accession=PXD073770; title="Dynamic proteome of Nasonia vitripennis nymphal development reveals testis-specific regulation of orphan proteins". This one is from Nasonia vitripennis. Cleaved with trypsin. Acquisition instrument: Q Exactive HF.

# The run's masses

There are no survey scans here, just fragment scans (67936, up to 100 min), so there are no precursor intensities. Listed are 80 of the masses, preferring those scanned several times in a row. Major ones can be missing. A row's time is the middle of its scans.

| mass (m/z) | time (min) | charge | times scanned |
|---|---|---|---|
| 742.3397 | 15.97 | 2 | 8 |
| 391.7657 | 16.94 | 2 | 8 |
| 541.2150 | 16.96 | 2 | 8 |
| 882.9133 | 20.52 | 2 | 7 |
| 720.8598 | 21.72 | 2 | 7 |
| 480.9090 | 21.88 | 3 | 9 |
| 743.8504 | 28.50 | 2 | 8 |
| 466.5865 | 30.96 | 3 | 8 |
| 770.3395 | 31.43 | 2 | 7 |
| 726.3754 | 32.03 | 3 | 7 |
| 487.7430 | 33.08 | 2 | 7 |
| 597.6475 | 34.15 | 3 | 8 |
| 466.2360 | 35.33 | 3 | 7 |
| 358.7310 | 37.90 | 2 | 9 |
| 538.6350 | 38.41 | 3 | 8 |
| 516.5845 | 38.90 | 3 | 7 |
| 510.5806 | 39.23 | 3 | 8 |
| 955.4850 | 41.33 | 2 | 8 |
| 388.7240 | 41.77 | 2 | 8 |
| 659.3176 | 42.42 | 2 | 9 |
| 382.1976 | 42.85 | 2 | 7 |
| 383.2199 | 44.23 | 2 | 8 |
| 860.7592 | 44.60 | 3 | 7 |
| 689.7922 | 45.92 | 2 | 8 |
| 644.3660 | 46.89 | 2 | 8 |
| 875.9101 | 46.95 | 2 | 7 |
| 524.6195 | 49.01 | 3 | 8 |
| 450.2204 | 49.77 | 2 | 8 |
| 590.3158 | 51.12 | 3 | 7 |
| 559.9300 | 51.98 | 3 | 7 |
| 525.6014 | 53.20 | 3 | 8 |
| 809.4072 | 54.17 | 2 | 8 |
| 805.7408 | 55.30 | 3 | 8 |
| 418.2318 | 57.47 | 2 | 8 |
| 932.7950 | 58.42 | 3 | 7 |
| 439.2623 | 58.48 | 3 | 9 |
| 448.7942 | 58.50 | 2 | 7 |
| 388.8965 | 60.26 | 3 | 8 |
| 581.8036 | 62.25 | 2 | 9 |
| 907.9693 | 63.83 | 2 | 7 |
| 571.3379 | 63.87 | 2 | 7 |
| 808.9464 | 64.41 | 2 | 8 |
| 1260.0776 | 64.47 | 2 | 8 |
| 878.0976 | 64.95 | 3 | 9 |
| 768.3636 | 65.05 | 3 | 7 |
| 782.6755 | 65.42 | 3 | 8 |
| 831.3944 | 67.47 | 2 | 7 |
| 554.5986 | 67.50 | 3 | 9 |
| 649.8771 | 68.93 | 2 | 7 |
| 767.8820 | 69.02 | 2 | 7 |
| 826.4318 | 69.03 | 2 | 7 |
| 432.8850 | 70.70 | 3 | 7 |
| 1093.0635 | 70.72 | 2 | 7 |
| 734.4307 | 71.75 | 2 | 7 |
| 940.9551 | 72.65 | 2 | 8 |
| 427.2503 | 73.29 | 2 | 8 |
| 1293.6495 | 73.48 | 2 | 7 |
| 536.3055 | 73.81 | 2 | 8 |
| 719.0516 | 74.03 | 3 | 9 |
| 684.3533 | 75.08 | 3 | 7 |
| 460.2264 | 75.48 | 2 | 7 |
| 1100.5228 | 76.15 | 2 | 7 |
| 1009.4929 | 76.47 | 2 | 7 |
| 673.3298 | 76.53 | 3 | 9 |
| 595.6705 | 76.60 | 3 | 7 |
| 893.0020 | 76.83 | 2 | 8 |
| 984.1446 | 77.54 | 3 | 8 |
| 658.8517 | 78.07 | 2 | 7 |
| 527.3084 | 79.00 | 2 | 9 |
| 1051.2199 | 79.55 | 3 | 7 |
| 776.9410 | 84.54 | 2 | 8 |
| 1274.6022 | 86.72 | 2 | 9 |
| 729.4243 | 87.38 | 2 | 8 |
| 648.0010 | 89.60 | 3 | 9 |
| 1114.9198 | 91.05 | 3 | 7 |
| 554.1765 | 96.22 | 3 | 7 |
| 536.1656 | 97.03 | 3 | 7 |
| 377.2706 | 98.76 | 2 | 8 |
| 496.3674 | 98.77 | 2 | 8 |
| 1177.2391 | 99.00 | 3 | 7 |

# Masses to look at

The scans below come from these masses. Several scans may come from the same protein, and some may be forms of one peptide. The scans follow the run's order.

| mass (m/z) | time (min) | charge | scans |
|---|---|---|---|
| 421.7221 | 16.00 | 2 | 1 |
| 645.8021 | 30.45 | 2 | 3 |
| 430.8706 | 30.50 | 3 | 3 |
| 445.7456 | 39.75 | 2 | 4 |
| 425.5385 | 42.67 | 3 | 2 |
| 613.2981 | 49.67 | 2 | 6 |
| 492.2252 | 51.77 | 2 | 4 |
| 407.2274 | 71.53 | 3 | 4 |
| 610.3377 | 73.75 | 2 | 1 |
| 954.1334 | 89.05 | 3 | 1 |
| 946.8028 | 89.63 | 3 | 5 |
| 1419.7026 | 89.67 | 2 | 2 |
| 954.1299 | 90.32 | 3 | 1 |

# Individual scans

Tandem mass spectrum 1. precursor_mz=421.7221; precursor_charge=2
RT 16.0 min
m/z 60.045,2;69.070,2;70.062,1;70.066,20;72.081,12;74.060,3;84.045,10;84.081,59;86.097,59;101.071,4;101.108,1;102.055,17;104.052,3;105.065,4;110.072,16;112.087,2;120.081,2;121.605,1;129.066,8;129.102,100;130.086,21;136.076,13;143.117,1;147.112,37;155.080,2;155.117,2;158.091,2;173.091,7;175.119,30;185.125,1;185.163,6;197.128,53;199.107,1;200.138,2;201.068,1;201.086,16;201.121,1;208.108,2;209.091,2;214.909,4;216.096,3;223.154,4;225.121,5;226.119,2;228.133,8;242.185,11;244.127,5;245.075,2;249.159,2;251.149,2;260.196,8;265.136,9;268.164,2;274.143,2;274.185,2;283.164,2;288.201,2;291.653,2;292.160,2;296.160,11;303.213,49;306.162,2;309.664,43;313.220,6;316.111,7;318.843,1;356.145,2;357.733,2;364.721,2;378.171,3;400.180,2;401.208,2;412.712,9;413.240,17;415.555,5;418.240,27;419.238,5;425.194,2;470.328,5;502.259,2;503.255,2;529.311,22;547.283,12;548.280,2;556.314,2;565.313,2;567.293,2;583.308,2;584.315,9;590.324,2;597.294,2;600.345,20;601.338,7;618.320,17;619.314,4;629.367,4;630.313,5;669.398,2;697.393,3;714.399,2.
Match: [Gln->pyro-Glu]-QIAEDKR [95%]
Protein: ADP/ATP translocase (100117058, A0A7M7LMK5)
Peak identities:
y1	175.119
y2	303.213
y3	418.240
y4	547.283
y4^2	274.143
y5	618.320
y5^2	309.664
b2	225.121
b3	296.160
y1-17	158.091
y4-18^2	265.136
a1	84.045
a2	197.128
a3	268.164
parent-18^2	412.712
int. AED	316.111
imm(K-17)	84.081
imm(L/I)	86.097
imm(Q)	101.071
imm(K)	101.108
imm(E)	102.055
imm(R-17)	112.087

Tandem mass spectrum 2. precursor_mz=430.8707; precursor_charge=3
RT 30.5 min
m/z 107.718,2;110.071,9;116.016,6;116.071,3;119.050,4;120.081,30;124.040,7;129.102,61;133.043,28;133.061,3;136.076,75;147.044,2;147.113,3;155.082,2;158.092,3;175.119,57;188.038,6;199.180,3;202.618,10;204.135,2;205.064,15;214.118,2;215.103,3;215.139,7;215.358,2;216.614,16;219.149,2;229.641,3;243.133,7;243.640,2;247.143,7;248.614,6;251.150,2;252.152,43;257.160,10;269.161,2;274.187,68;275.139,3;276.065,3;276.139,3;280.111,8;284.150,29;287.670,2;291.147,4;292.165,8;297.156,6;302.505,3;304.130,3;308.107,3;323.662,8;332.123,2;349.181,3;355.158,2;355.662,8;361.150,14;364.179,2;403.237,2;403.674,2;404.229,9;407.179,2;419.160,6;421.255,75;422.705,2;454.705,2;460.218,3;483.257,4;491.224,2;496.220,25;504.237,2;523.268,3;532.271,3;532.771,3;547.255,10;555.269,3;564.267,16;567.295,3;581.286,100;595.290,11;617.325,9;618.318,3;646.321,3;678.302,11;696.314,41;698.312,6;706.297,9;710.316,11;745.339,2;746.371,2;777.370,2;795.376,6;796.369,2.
Match: YKGM[Oxidation]VDC[Carbamidomethyl]FVR [99%]
Protein: ADP/ATP translocase (100117058, A0A7M7LMK5)
Peak identities:
y1	175.119
y2	274.187
y3	421.255
y4	581.286
y4^2	291.147
y5	696.314
y6	795.376
y9^2	564.267
b2	292.165
b4	496.220
b4^2	248.614
b5	595.290
b6	710.316
b6^2	355.662
y1-17	158.092
y2-17	257.160
y3-17	404.229
y3-17^2	202.618
y5-18	678.302
y6-18	777.370
y9-64^2	532.271
y9-18^2	555.269
b2-17	275.139
b6-64	646.321
a5	567.295
int. GM[Oxidation]	205.064
int. VD	215.103
int. FV-28	219.149
int. FV	247.143
int. DC[Carbamidomethyl]	276.065
int. C[Carbamidomethyl]F-28	280.111
int. GM[Oxidation]V	304.130
int. C[Carbamidomethyl]F	308.107
int. GM[Oxidation]VD	419.160
imm(F)	120.081
imm(C(cam))	133.043
imm(Y)	136.076
y9-64^2+i	532.771

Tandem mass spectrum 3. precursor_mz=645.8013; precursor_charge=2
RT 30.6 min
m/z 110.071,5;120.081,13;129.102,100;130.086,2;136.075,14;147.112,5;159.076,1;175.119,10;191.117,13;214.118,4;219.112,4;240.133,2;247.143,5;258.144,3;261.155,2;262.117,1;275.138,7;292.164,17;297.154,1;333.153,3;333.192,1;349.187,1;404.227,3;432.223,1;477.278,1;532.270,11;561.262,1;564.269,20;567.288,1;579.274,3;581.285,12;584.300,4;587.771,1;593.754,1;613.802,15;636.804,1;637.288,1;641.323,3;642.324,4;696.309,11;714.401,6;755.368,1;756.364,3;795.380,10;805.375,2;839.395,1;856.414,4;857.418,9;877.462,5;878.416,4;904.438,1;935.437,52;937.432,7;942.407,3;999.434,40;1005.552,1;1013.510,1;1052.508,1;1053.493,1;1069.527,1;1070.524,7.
Same neutral mass as scan 2, in a different charge state and at about the same time. Shared peaks include that scan's b2, y1, y4, y5, y6 and y9^2.
Match: YKGM[Oxidation]VDC[Carbamidomethyl]FVR [99%]
Protein: ADP/ATP translocase (100117058, A0A7M7LMK5)
Peak identities:
y1	175.119
y4	581.285
y5	696.309
y6	795.380
y7	942.407
y8	999.434
y9^2	564.269
b2	292.164
b3	349.187
y3-17	404.227
y7-64	878.416
y8-64	935.437
y9-64^2	532.270
b2-17	275.138
parent-64^2	613.802
parent-17^2	637.288
imm(F)	120.081
imm(Y)	136.075
Apparently also in the isolation window: AFGGVTNGPPENK, charge 2, m/z 644.32; its peaks: y1 147.112, b2 219.112, y2 261.155, b4 333.153, b5 432.223, y5 584.300, y6 641.323, y7 755.368, y8 856.414, y11 1069.527

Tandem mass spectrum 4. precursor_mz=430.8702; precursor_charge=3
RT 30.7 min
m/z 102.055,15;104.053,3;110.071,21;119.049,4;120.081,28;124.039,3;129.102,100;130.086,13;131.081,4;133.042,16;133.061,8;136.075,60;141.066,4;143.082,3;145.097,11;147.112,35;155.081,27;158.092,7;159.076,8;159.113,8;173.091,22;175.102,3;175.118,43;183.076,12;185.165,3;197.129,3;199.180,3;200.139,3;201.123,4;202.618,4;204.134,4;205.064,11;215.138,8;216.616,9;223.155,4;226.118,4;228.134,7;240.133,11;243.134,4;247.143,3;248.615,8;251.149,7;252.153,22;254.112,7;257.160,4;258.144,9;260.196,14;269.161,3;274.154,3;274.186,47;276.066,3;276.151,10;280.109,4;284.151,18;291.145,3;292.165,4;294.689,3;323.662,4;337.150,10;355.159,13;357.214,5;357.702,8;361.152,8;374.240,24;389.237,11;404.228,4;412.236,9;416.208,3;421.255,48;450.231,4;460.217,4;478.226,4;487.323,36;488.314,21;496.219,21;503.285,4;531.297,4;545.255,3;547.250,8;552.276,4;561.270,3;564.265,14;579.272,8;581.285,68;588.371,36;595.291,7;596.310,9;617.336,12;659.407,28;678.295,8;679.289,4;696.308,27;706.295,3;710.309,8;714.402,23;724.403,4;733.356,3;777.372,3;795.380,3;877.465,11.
The same neutral mass as scan 3, at another charge and at about the same time. The peaks in common include scan 3's b2, y1, y4, y5, y6 and y9^2.
Match: YKGM[Oxidation]VDC[Carbamidomethyl]FVR [99%]
Protein: ADP/ATP translocase (100117058, A0A7M7LMK5)
Peak identities:
y1	175.118
y2	274.186
y3	421.255
y4	581.285
y4^2	291.145
y5	696.308
y6	795.380
y9^2	564.265
b2	292.165
b4	496.219
b4^2	248.615
b5	595.291
b6	710.309
y1-17	158.092
y2-17	257.160
y3-17	404.228
y3-17^2	202.618
y5-18	678.295
y5-17	679.289
y6-18	777.372
b2-18	274.154
imm(M)	104.053
imm(F)	120.081
imm(C(cam))	133.042
imm(Y)	136.075
Apparently also in the isolation window: TGEKYPEVLEK, charge 3, m/z 431.56; its peaks: y1 147.112, b2 159.076, y3 389.237, b5 579.272, y6 714.402, y7 877.465

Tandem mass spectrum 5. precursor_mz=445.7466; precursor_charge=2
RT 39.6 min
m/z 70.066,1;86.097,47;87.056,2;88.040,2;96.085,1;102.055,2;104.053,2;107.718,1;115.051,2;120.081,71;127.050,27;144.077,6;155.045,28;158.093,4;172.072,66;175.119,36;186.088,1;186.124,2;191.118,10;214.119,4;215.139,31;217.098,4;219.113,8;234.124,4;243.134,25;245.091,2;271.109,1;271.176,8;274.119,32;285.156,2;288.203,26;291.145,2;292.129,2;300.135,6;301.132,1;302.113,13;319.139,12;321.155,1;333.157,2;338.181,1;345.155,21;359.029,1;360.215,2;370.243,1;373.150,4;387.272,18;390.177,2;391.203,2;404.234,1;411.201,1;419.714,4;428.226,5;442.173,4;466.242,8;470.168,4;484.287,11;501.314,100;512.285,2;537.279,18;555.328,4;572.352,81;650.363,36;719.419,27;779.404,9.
Match: GNFANVIR [99%]
Protein: ADP/ATP translocase (100117058, A0A7M7LMK5)
Peak identities:
y1	175.119
y2	288.203
y3	387.272
y4	501.314
y5	572.352
y6	719.419
y6^2	360.215
b2	172.072
b3	319.139
b4	390.177
y1-17	158.093
y2-17	271.176
y3-17	370.243
y4-17	484.287
y5-17	555.328
b2-17	155.045
b3-18	301.132
b3-17	302.113
b4-17	373.150
a2	144.077
a3	291.145
int. AN	186.088
int. NV-28	186.124
int. FA-28	191.118
int. NV	214.119
int. FA	219.113
int. ANV	285.156
int. NFA	333.157
imm(L/I)	86.097
imm(N)	87.056
imm(F)	120.081

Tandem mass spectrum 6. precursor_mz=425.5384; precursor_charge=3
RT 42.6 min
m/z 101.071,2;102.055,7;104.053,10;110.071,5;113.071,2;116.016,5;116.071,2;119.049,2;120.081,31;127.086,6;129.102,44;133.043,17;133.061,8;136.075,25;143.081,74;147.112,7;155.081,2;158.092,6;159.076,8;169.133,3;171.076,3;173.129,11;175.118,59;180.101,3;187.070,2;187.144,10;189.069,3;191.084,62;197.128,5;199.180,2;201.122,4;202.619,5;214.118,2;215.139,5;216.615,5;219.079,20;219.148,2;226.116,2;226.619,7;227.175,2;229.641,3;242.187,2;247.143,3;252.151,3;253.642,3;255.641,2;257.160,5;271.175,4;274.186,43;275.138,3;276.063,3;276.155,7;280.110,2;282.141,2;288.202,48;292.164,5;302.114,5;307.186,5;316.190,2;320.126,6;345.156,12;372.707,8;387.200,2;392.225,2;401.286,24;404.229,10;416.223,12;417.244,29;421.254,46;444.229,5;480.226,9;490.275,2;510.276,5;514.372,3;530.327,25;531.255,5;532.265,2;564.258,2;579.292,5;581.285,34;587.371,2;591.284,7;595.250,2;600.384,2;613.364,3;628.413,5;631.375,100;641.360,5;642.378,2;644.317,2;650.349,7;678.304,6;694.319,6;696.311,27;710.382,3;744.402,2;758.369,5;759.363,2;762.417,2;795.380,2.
Compared with scan 3, the neutral mass is about 15.99 Da lighter. Shared peaks include scan 3's b2, y1, y4, y5 and y6.
Match: YKGMVDC[Carbamidomethyl]FVR [95%]
Protein: ADP/ATP translocase (100117058, A0A7M7LMK5)
Peak identities:
y1	175.118
y2	274.186
y3	421.254
y4	581.285
y5	696.311
y6	795.380
b2	292.164
b4	480.226
b5	579.292
b6	694.319
y1-17	158.092
y2-17	257.160
y3-17	404.229
y3-17^2	202.619
y4-17	564.258
y5-18	678.304
b2-17	275.138
imm(M)	104.053
imm(F)	120.081
imm(C(cam))	133.043
imm(Y)	136.075

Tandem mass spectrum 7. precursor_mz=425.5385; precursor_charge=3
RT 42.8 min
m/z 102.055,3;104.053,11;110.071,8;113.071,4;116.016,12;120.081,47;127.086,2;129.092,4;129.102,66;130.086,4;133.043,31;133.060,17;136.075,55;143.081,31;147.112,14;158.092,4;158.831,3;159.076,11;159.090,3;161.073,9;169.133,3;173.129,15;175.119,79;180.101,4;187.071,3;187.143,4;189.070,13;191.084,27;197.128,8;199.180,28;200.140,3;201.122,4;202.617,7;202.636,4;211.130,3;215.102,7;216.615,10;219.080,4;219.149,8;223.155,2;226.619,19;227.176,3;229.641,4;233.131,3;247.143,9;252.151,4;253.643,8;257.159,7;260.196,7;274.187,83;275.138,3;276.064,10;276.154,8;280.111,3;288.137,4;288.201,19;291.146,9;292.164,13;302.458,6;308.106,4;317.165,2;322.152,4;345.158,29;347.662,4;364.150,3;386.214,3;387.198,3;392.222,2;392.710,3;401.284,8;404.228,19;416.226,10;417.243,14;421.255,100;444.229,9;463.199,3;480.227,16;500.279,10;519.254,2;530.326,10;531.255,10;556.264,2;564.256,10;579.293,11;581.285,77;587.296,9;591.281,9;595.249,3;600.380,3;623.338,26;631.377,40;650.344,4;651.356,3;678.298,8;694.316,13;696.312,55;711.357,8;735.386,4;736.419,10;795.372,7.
The same precursor as scan 6 and at about the same time. The peaks in common include that scan's b5, b6, y1, y2, y3, y4, y5 and y6.
Match: YKGMVDC[Carbamidomethyl]FVR [99%]
Protein: ADP/ATP translocase (100117058, A0A7M7LMK5)
Peak identities:
y1	175.119
y2	274.187
y3	421.255
y3^2	211.130
y4	581.285
y4^2	291.146
y5	696.312
y6	795.372
y9^2	556.264
b2	292.164
b4	480.227
b5	579.293
b6	694.316
b6^2	347.662
y1-17	158.092
y2-17	257.159
y3-17	404.228
y3-17^2	202.617
y4-17	564.256
y5-18	678.298
b2-17	275.138
b4-17	463.199
int. GM-28	161.073
int. GM	189.070
int. VD	215.102
int. FV-28	219.149
int. FV	247.143
int. DC[Carbamidomethyl]	276.064
int. C[Carbamidomethyl]F-28	280.111
int. GMV	288.137
int. C[Carbamidomethyl]F	308.106
int. KGM	317.165
imm(M)	104.053
imm(F)	120.081
imm(C(cam))	133.043
imm(Y)	136.075

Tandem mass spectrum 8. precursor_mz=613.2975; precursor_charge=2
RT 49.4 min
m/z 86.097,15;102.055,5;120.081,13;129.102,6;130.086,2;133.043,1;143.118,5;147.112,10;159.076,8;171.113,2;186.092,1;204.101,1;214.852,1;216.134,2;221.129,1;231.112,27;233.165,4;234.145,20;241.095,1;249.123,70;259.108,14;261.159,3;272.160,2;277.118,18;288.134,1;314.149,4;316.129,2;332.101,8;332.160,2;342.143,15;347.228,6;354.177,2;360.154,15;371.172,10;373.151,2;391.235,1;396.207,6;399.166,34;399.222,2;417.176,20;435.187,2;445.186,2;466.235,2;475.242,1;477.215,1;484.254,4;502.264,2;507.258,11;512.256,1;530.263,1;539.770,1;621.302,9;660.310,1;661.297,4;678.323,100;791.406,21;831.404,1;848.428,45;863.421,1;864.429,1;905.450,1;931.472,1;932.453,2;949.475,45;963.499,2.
Match: EFTGLGNC[Carbamidomethyl]LSK [99%]
Protein: ADP/ATP translocase (100117058, A0A7M7LMK5)
Peak identities:
y1	147.112
y2	234.145
y3	347.228
y4	507.258
y5	621.302
y6	678.323
y7	791.406
y7^2	396.207
y8	848.428
y9	949.475
y9^2	475.242
b2	277.118
b4	435.187
y1-18	129.102
y1-17	130.086
y2-18	216.134
y6-18	660.310
y6-17	661.297
y8-17	831.404
y9-18	931.472
y9-17	932.453
y9-18^2	466.235
y10-18^2	539.770
b2-18	259.108
b3-18	360.154
b4-18	417.176
b5-18	530.263
a1	102.055
a2	249.123
int. GL-28	143.118
int. TG	159.076
int. GL	171.113
int. TGL	272.160
int. GNC[Carbamidomethyl]	332.101
int. LGNC[Carbamidomethyl]	445.186
imm(L/I)	86.097
imm(F)	120.081
imm(C(cam))	133.043

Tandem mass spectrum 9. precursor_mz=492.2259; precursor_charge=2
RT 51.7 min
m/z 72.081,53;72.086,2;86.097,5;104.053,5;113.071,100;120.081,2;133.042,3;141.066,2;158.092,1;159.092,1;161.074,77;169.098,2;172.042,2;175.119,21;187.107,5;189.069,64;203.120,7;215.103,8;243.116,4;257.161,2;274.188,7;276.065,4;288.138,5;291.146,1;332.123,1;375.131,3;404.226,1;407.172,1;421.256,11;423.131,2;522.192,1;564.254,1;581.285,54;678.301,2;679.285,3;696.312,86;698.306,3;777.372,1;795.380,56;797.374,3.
Compared with scan 6, this peptide measures about 291.16 Da lighter. Recurring here: scan 6's y1, y2, y3, y4, y5 and y6. Shifted by that mass: scan 6's b4 to 189.069 (b2 here), b5 to 288.138 (b3 here).
Match: GMVDC[Carbamidomethyl]FVR [99%]
Protein: ADP/ATP translocase (100117058, A0A7M7LMK5)
Peak identities:
y1	175.119
y2	274.188
y3	421.256
y4	581.285
y4^2	291.146
y5	696.312
y6	795.380
b2	189.069
b3	288.138
y1-17	158.092
y2-17	257.161
y3-17	404.226
y4-17	564.254
y5-18	678.301
y5-17	679.285
y6-18	777.372
a2	161.074
int. VD-28	187.107
int. VD	215.103
int. DC[Carbamidomethyl]	276.065
int. VDC[Carbamidomethyl]	375.131
int. C[Carbamidomethyl]FV	407.172
int. DC[Carbamidomethyl]F	423.131
imm(V)	72.081
imm(M)	104.053
imm(F)	120.081
imm(C(cam))	133.042

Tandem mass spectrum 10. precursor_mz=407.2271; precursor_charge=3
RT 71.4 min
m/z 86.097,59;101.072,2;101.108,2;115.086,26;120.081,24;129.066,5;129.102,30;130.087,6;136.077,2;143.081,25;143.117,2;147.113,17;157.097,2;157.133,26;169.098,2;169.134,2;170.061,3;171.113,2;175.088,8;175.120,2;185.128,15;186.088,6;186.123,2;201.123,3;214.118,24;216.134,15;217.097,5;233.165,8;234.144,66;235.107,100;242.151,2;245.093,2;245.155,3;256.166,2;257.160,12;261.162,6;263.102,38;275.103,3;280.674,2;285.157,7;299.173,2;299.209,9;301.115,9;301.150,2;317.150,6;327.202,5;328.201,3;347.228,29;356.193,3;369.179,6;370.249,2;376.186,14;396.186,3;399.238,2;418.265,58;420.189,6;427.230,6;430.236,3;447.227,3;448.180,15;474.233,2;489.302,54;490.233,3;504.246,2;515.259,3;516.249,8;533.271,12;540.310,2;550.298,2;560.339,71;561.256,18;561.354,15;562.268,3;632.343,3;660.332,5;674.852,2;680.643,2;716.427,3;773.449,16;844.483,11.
Match: DFIAGGVAAAISK [99%]
Protein: ADP/ATP translocase (100117058, A0A7M7LMK5)
Peak identities:
y1	147.113
y2	234.144
y3	347.228
y4	418.265
y5	489.302
y5^2	245.155
y6	560.339
y6^2	280.674
y8	716.427
y9	773.449
y10	844.483
b2	263.102
b3	376.186
b4	447.227
b5	504.246
b7	660.332
y1-18	129.102
y1-17	130.087
y2-18	216.134
y4-17^2	201.123
b2-18	245.093
a2	235.107
a7	632.343
int. AG-28	101.072
int. AA-28	115.086
int. AG	129.066
int. AA	143.081
int. VA-28	143.117
int. GV	157.097
int. IA-28	157.133
int. VA	171.113
int. IA	185.128
int. AGG	186.088
int. GGV	214.118
int. FI-28	233.165
int. IAG	242.151
int. AAI	256.166
int. FI	261.162
int. AGGV	285.157
int. IAGG	299.173
int. AAAI	327.202
imm(L/I)	86.097
imm(K)	101.108
imm(F)	120.081

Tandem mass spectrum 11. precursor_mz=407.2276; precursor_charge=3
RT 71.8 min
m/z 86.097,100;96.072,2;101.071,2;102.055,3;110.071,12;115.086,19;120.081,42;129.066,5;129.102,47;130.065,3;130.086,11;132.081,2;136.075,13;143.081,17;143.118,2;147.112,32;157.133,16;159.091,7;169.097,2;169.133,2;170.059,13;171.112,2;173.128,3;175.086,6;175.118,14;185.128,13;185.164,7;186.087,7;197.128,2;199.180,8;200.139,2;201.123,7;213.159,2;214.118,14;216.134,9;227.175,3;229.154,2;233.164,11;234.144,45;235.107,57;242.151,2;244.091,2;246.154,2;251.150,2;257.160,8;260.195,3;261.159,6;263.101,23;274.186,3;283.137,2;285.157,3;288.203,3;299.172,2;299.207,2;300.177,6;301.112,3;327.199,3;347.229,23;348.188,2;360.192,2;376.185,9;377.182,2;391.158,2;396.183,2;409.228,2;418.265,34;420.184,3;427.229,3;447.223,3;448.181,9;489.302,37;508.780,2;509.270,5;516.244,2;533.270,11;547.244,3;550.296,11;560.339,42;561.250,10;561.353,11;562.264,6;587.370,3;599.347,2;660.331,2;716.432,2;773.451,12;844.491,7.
Same precursor as scan 10 and at about the same time. Shared peaks include that scan's y2, y3, y4, y5, y6, y8, y9 and y10.
Match: DFIAGGVAAAISK [99%]
Protein: ADP/ATP translocase (100117058, A0A7M7LMK5)
Peak identities:
y1	147.112
y2	234.144
y3	347.229
y4	418.265
y5	489.302
y6	560.339
y8	716.432
y9	773.451
y10	844.491
b2	263.101
b3	376.185
b4	447.223
b7	660.331
y1-18	129.102
y1-17	130.086
y2-18	216.134
y4-17^2	201.123
a2	235.107
a3	348.188
int. AG-28	101.071
int. AA-28	115.086
int. AG	129.066
int. AA	143.081
int. VA-28	143.118
int. IA-28	157.133
int. VA	171.112
int. IA	185.128
int. AGG	186.087
int. GGV	214.118
int. FI-28	233.164
int. IAG	242.151
int. FI	261.159
int. AGGV	285.157
int. IAGG	299.172
int. AAAI	327.199
imm(L/I)	86.097
imm(F)	120.081

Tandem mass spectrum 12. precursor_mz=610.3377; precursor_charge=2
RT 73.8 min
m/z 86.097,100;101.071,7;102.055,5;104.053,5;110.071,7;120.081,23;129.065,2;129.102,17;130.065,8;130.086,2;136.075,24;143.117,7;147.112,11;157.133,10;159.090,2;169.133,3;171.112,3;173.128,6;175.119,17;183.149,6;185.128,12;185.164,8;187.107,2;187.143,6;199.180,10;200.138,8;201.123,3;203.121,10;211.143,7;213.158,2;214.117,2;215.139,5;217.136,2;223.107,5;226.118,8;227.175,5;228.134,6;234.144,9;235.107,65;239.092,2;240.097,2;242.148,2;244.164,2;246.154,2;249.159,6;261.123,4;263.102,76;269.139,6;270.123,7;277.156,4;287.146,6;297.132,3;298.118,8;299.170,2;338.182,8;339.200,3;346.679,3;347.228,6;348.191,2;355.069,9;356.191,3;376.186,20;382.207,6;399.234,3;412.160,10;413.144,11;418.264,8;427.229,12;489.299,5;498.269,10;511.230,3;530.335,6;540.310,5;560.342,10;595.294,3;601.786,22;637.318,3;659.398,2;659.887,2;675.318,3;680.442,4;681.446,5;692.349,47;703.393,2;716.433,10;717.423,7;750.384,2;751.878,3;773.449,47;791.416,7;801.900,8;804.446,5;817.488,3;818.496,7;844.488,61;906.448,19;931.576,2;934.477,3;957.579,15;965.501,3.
Same neutral mass as scan 11, at another charge, but 2 min later. Shared peaks include that scan's y2, y3, y4, y5, y6, y8, y9 and y10.
Match: DFIAGGVAAAISK [99%]
Protein: ADP/ATP translocase (100117058, A0A7M7LMK5)
Peak identities:
y1	147.112
y2	234.144
y3	347.228
y4	418.264
y5	489.299
y6	560.342
y7	659.398
y8	716.433
y9	773.449
y10	844.488
y11	957.579
b2	263.102
b3	376.186
y1-18	129.102
y1-17	130.086
a2	235.107
a3	348.191
int. AG-28	101.071
int. AG	129.065
int. VA-28	143.117
int. IA-28	157.133
int. VA	171.112
int. IS-28	173.128
int. IA	185.128
int. IS	201.123
int. GGV	214.117
int. GVA	228.134
int. IAG	242.148
int. IAGG	299.170
imm(L/I)	86.097
imm(F)	120.081

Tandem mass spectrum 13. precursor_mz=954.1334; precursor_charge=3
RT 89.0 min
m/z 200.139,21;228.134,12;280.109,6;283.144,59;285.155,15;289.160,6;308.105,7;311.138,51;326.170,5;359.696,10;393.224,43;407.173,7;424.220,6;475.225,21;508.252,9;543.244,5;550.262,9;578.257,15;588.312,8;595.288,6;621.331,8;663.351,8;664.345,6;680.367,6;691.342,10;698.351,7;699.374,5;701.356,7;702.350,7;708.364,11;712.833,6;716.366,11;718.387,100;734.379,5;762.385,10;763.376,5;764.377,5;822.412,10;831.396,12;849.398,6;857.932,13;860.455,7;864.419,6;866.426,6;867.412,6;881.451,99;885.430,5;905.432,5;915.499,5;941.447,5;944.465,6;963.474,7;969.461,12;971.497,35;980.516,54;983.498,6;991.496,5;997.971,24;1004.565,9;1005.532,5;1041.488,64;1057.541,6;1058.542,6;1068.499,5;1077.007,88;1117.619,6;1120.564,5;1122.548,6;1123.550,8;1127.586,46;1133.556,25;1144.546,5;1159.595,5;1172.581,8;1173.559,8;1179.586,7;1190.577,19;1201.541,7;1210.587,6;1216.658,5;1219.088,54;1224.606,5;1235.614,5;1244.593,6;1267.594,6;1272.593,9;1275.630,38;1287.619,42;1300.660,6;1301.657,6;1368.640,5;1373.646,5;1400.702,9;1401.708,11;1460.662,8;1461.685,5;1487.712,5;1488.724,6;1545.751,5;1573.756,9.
Match: unknown

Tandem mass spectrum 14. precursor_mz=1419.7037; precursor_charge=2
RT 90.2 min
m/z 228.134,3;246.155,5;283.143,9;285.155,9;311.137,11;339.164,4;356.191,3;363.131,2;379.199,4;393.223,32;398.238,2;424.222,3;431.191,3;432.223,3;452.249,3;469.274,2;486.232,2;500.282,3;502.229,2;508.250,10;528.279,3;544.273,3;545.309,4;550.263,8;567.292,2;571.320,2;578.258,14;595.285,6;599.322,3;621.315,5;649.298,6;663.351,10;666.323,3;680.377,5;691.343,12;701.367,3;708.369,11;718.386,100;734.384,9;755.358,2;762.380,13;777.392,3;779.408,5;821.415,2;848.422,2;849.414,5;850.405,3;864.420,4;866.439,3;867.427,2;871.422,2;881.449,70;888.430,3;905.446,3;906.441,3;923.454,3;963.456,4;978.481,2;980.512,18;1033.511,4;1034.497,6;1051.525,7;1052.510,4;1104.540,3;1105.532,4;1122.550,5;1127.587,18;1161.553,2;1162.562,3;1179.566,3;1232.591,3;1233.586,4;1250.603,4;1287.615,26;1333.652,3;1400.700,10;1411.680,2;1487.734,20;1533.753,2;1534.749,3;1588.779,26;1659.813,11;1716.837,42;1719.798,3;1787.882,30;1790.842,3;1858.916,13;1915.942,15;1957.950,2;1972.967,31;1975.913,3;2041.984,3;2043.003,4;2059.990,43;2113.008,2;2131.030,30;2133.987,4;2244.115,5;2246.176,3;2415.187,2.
Match: YFLGNLASGGAAGATSLC[Carbamidomethyl]FVYPLDFAR [99%]
Protein: ADP/ATP translocase (100117058, A0A7M7LMK5)
Peak identities:
y2	246.155
y3	393.223
y4	508.250
y6	718.386
y7	881.449
y8	980.512
y9	1127.587
y10	1287.615
y11	1400.700
y12	1487.734
y13	1588.779
y14	1659.813
y15	1716.837
y16	1787.882
y18	1915.942
y19	1972.967
y20	2059.990
y21	2131.030
y22	2244.115
y24	2415.187
b2	311.137
b3	424.222
b5	595.285
b6	708.369
b7	779.408
b8	866.439
b9	923.454
b11	1051.525
b12	1122.550
b13	1179.566
b14	1250.603
b20	1957.950
y6-17	701.367
y7-17	864.420
y14-18^2	821.415
y15-17^2	850.405
y20-18	2041.984
y21-18	2113.008
b5-17	578.258
b6-17	691.343
b7-17	762.380
b8-18	848.422
b8-17	849.414
b9-18	905.446
b9-17	906.441
b10-17	963.456
b11-18	1033.511
b11-17	1034.497
b12-18	1104.540
b12-17	1105.532
b13-18	1161.553
b13-17	1162.562
b14-18	1232.591
b14-17	1233.586
b15-18	1333.652
b17-18	1533.753
b17-17	1534.749
a2	283.143
a5	567.292
a6	680.377
int. NL	228.134
int. LGN	285.155
int. GNLA	356.191
int. LGNL	398.238
int. FLGN	432.223
int. PLDFA	544.273
y20-18+i	2043.003

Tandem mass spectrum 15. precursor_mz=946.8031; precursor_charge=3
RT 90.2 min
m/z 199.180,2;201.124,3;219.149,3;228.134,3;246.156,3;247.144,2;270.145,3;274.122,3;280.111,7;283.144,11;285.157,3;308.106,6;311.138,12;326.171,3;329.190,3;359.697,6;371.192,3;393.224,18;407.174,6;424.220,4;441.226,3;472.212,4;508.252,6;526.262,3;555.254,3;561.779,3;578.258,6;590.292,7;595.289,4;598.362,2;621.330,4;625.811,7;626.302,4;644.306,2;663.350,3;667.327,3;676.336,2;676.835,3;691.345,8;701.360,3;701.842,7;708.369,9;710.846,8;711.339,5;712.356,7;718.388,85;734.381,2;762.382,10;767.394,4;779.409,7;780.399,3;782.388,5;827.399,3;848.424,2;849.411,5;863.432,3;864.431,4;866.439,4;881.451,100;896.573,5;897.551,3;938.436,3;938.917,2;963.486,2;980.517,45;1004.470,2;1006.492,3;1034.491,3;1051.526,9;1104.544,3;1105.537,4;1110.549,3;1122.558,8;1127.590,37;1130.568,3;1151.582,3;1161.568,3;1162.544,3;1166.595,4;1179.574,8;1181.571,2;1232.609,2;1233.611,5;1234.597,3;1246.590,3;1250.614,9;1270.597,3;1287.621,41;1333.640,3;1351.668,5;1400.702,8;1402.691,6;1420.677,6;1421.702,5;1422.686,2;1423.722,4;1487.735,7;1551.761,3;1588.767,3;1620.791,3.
Same neutral mass as scan 14, in a different charge state and at about the same time. Recurring here: that scan's y6, y7, y8, y9, y10, y11, y12 and y13.
Match: YFLGNLASGGAAGATSLC[Carbamidomethyl]FVYPLDFAR [99%]
Protein: ADP/ATP translocase (100117058, A0A7M7LMK5)
Peak identities:
y2	246.156
y3	393.224
y4	508.252
y5	621.330
y6	718.388
y6^2	359.697
y7	881.451
y7^2	441.226
y8	980.517
y9	1127.590
y10	1287.621
y10^2	644.306
y11	1400.702
y12	1487.735
y13	1588.767
b2	311.138
b3	424.220
b5	595.289
b6	708.369
b7	779.409
b8	866.439
b11	1051.526
b12	1122.558
b13	1179.574
b14	1250.614
b15	1351.668
b17	1551.761
y6-17	701.360
y7-18	863.432
y7-17	864.431
y8-17	963.486
y9-17	1110.549
y10-17	1270.597
b5-17	578.258
b6-17	691.345
b7-17	762.382
b8-18	848.424
b8-17	849.411
b11-17	1034.491
b12-18	1104.544
b12-17	1105.537
b13-18	1161.568
b13-17	1162.544
b14-18	1232.609
b15-18	1333.640
b16-18	1420.677
a2	283.144
a13	1151.582
int. SL	201.124
int. FV-28	219.149
int. NL	228.134
int. FV	247.144
int. LC[Carbamidomethyl]	274.122
int. C[Carbamidomethyl]F-28	280.111
int. LGN	285.157
int. C[Carbamidomethyl]F	308.106
int. PLD	326.171
int. C[Carbamidomethyl]FV	407.174

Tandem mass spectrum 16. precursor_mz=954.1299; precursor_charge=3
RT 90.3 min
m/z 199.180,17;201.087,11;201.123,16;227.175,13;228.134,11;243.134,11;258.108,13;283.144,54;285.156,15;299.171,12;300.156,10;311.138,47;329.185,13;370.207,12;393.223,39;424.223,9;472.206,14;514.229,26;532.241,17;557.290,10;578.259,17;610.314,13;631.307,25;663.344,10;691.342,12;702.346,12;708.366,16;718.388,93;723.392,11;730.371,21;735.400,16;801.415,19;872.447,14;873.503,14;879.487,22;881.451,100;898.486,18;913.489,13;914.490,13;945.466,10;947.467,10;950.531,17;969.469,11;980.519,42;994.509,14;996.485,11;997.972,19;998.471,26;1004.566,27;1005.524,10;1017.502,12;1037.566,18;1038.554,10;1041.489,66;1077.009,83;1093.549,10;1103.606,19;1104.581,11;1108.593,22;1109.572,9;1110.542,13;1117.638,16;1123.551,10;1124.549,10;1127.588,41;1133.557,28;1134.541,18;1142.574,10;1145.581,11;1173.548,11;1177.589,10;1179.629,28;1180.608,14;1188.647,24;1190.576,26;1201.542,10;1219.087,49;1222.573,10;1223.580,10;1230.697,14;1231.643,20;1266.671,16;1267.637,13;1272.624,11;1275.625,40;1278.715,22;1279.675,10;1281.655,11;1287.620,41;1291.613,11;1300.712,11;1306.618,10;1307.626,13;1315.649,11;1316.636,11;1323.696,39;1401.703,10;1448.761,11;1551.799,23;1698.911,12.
Match: unassigned

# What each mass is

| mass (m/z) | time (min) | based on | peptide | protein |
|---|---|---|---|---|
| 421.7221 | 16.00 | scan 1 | [Gln->pyro-Glu]-QIAEDKR | ADP/ATP translocase (A0A7M7LMK5) |
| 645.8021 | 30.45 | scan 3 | YKGM[Oxidation]VDC[Carbamidomethyl]FVR | ADP/ATP translocase (A0A7M7LMK5) |
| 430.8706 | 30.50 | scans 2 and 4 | YKGM[Oxidation]VDC[Carbamidomethyl]FVR | ADP/ATP translocase (A0A7M7LMK5) |
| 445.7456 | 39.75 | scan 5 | GNFANVIR | ADP/ATP translocase (A0A7M7LMK5) |
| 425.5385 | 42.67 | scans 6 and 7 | YKGMVDC[Carbamidomethyl]FVR | ADP/ATP translocase (A0A7M7LMK5) |
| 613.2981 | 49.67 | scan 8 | EFTGLGNC[Carbamidomethyl]LSK | ADP/ATP translocase (A0A7M7LMK5) |
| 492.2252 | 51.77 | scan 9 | GMVDC[Carbamidomethyl]FVR | ADP/ATP translocase (A0A7M7LMK5) |
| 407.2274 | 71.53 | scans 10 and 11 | DFIAGGVAAAISK | ADP/ATP translocase (A0A7M7LMK5) |
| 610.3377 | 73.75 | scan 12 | DFIAGGVAAAISK | ADP/ATP translocase (A0A7M7LMK5) |
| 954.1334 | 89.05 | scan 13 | unknown | - |
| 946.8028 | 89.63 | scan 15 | YFLGNLASGGAAGATSLC[Carbamidomethyl]FVYPLDFAR | ADP/ATP translocase (A0A7M7LMK5) |
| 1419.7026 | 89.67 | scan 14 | YFLGNLASGGAAGATSLC[Carbamidomethyl]FVYPLDFAR | ADP/ATP translocase (A0A7M7LMK5) |
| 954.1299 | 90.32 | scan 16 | unknown | - |

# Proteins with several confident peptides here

- Scans 1, 2, 3, 4, 5, 6, 7, 8, 9, 10, 11, 12, 14 and 15: 7 peptides of ADP/ATP translocase (100117058, A0A7M7LMK5). These scans cover residues 13-25, 46-62, 75-82, 114-140 and 155-165 of its 300 residues.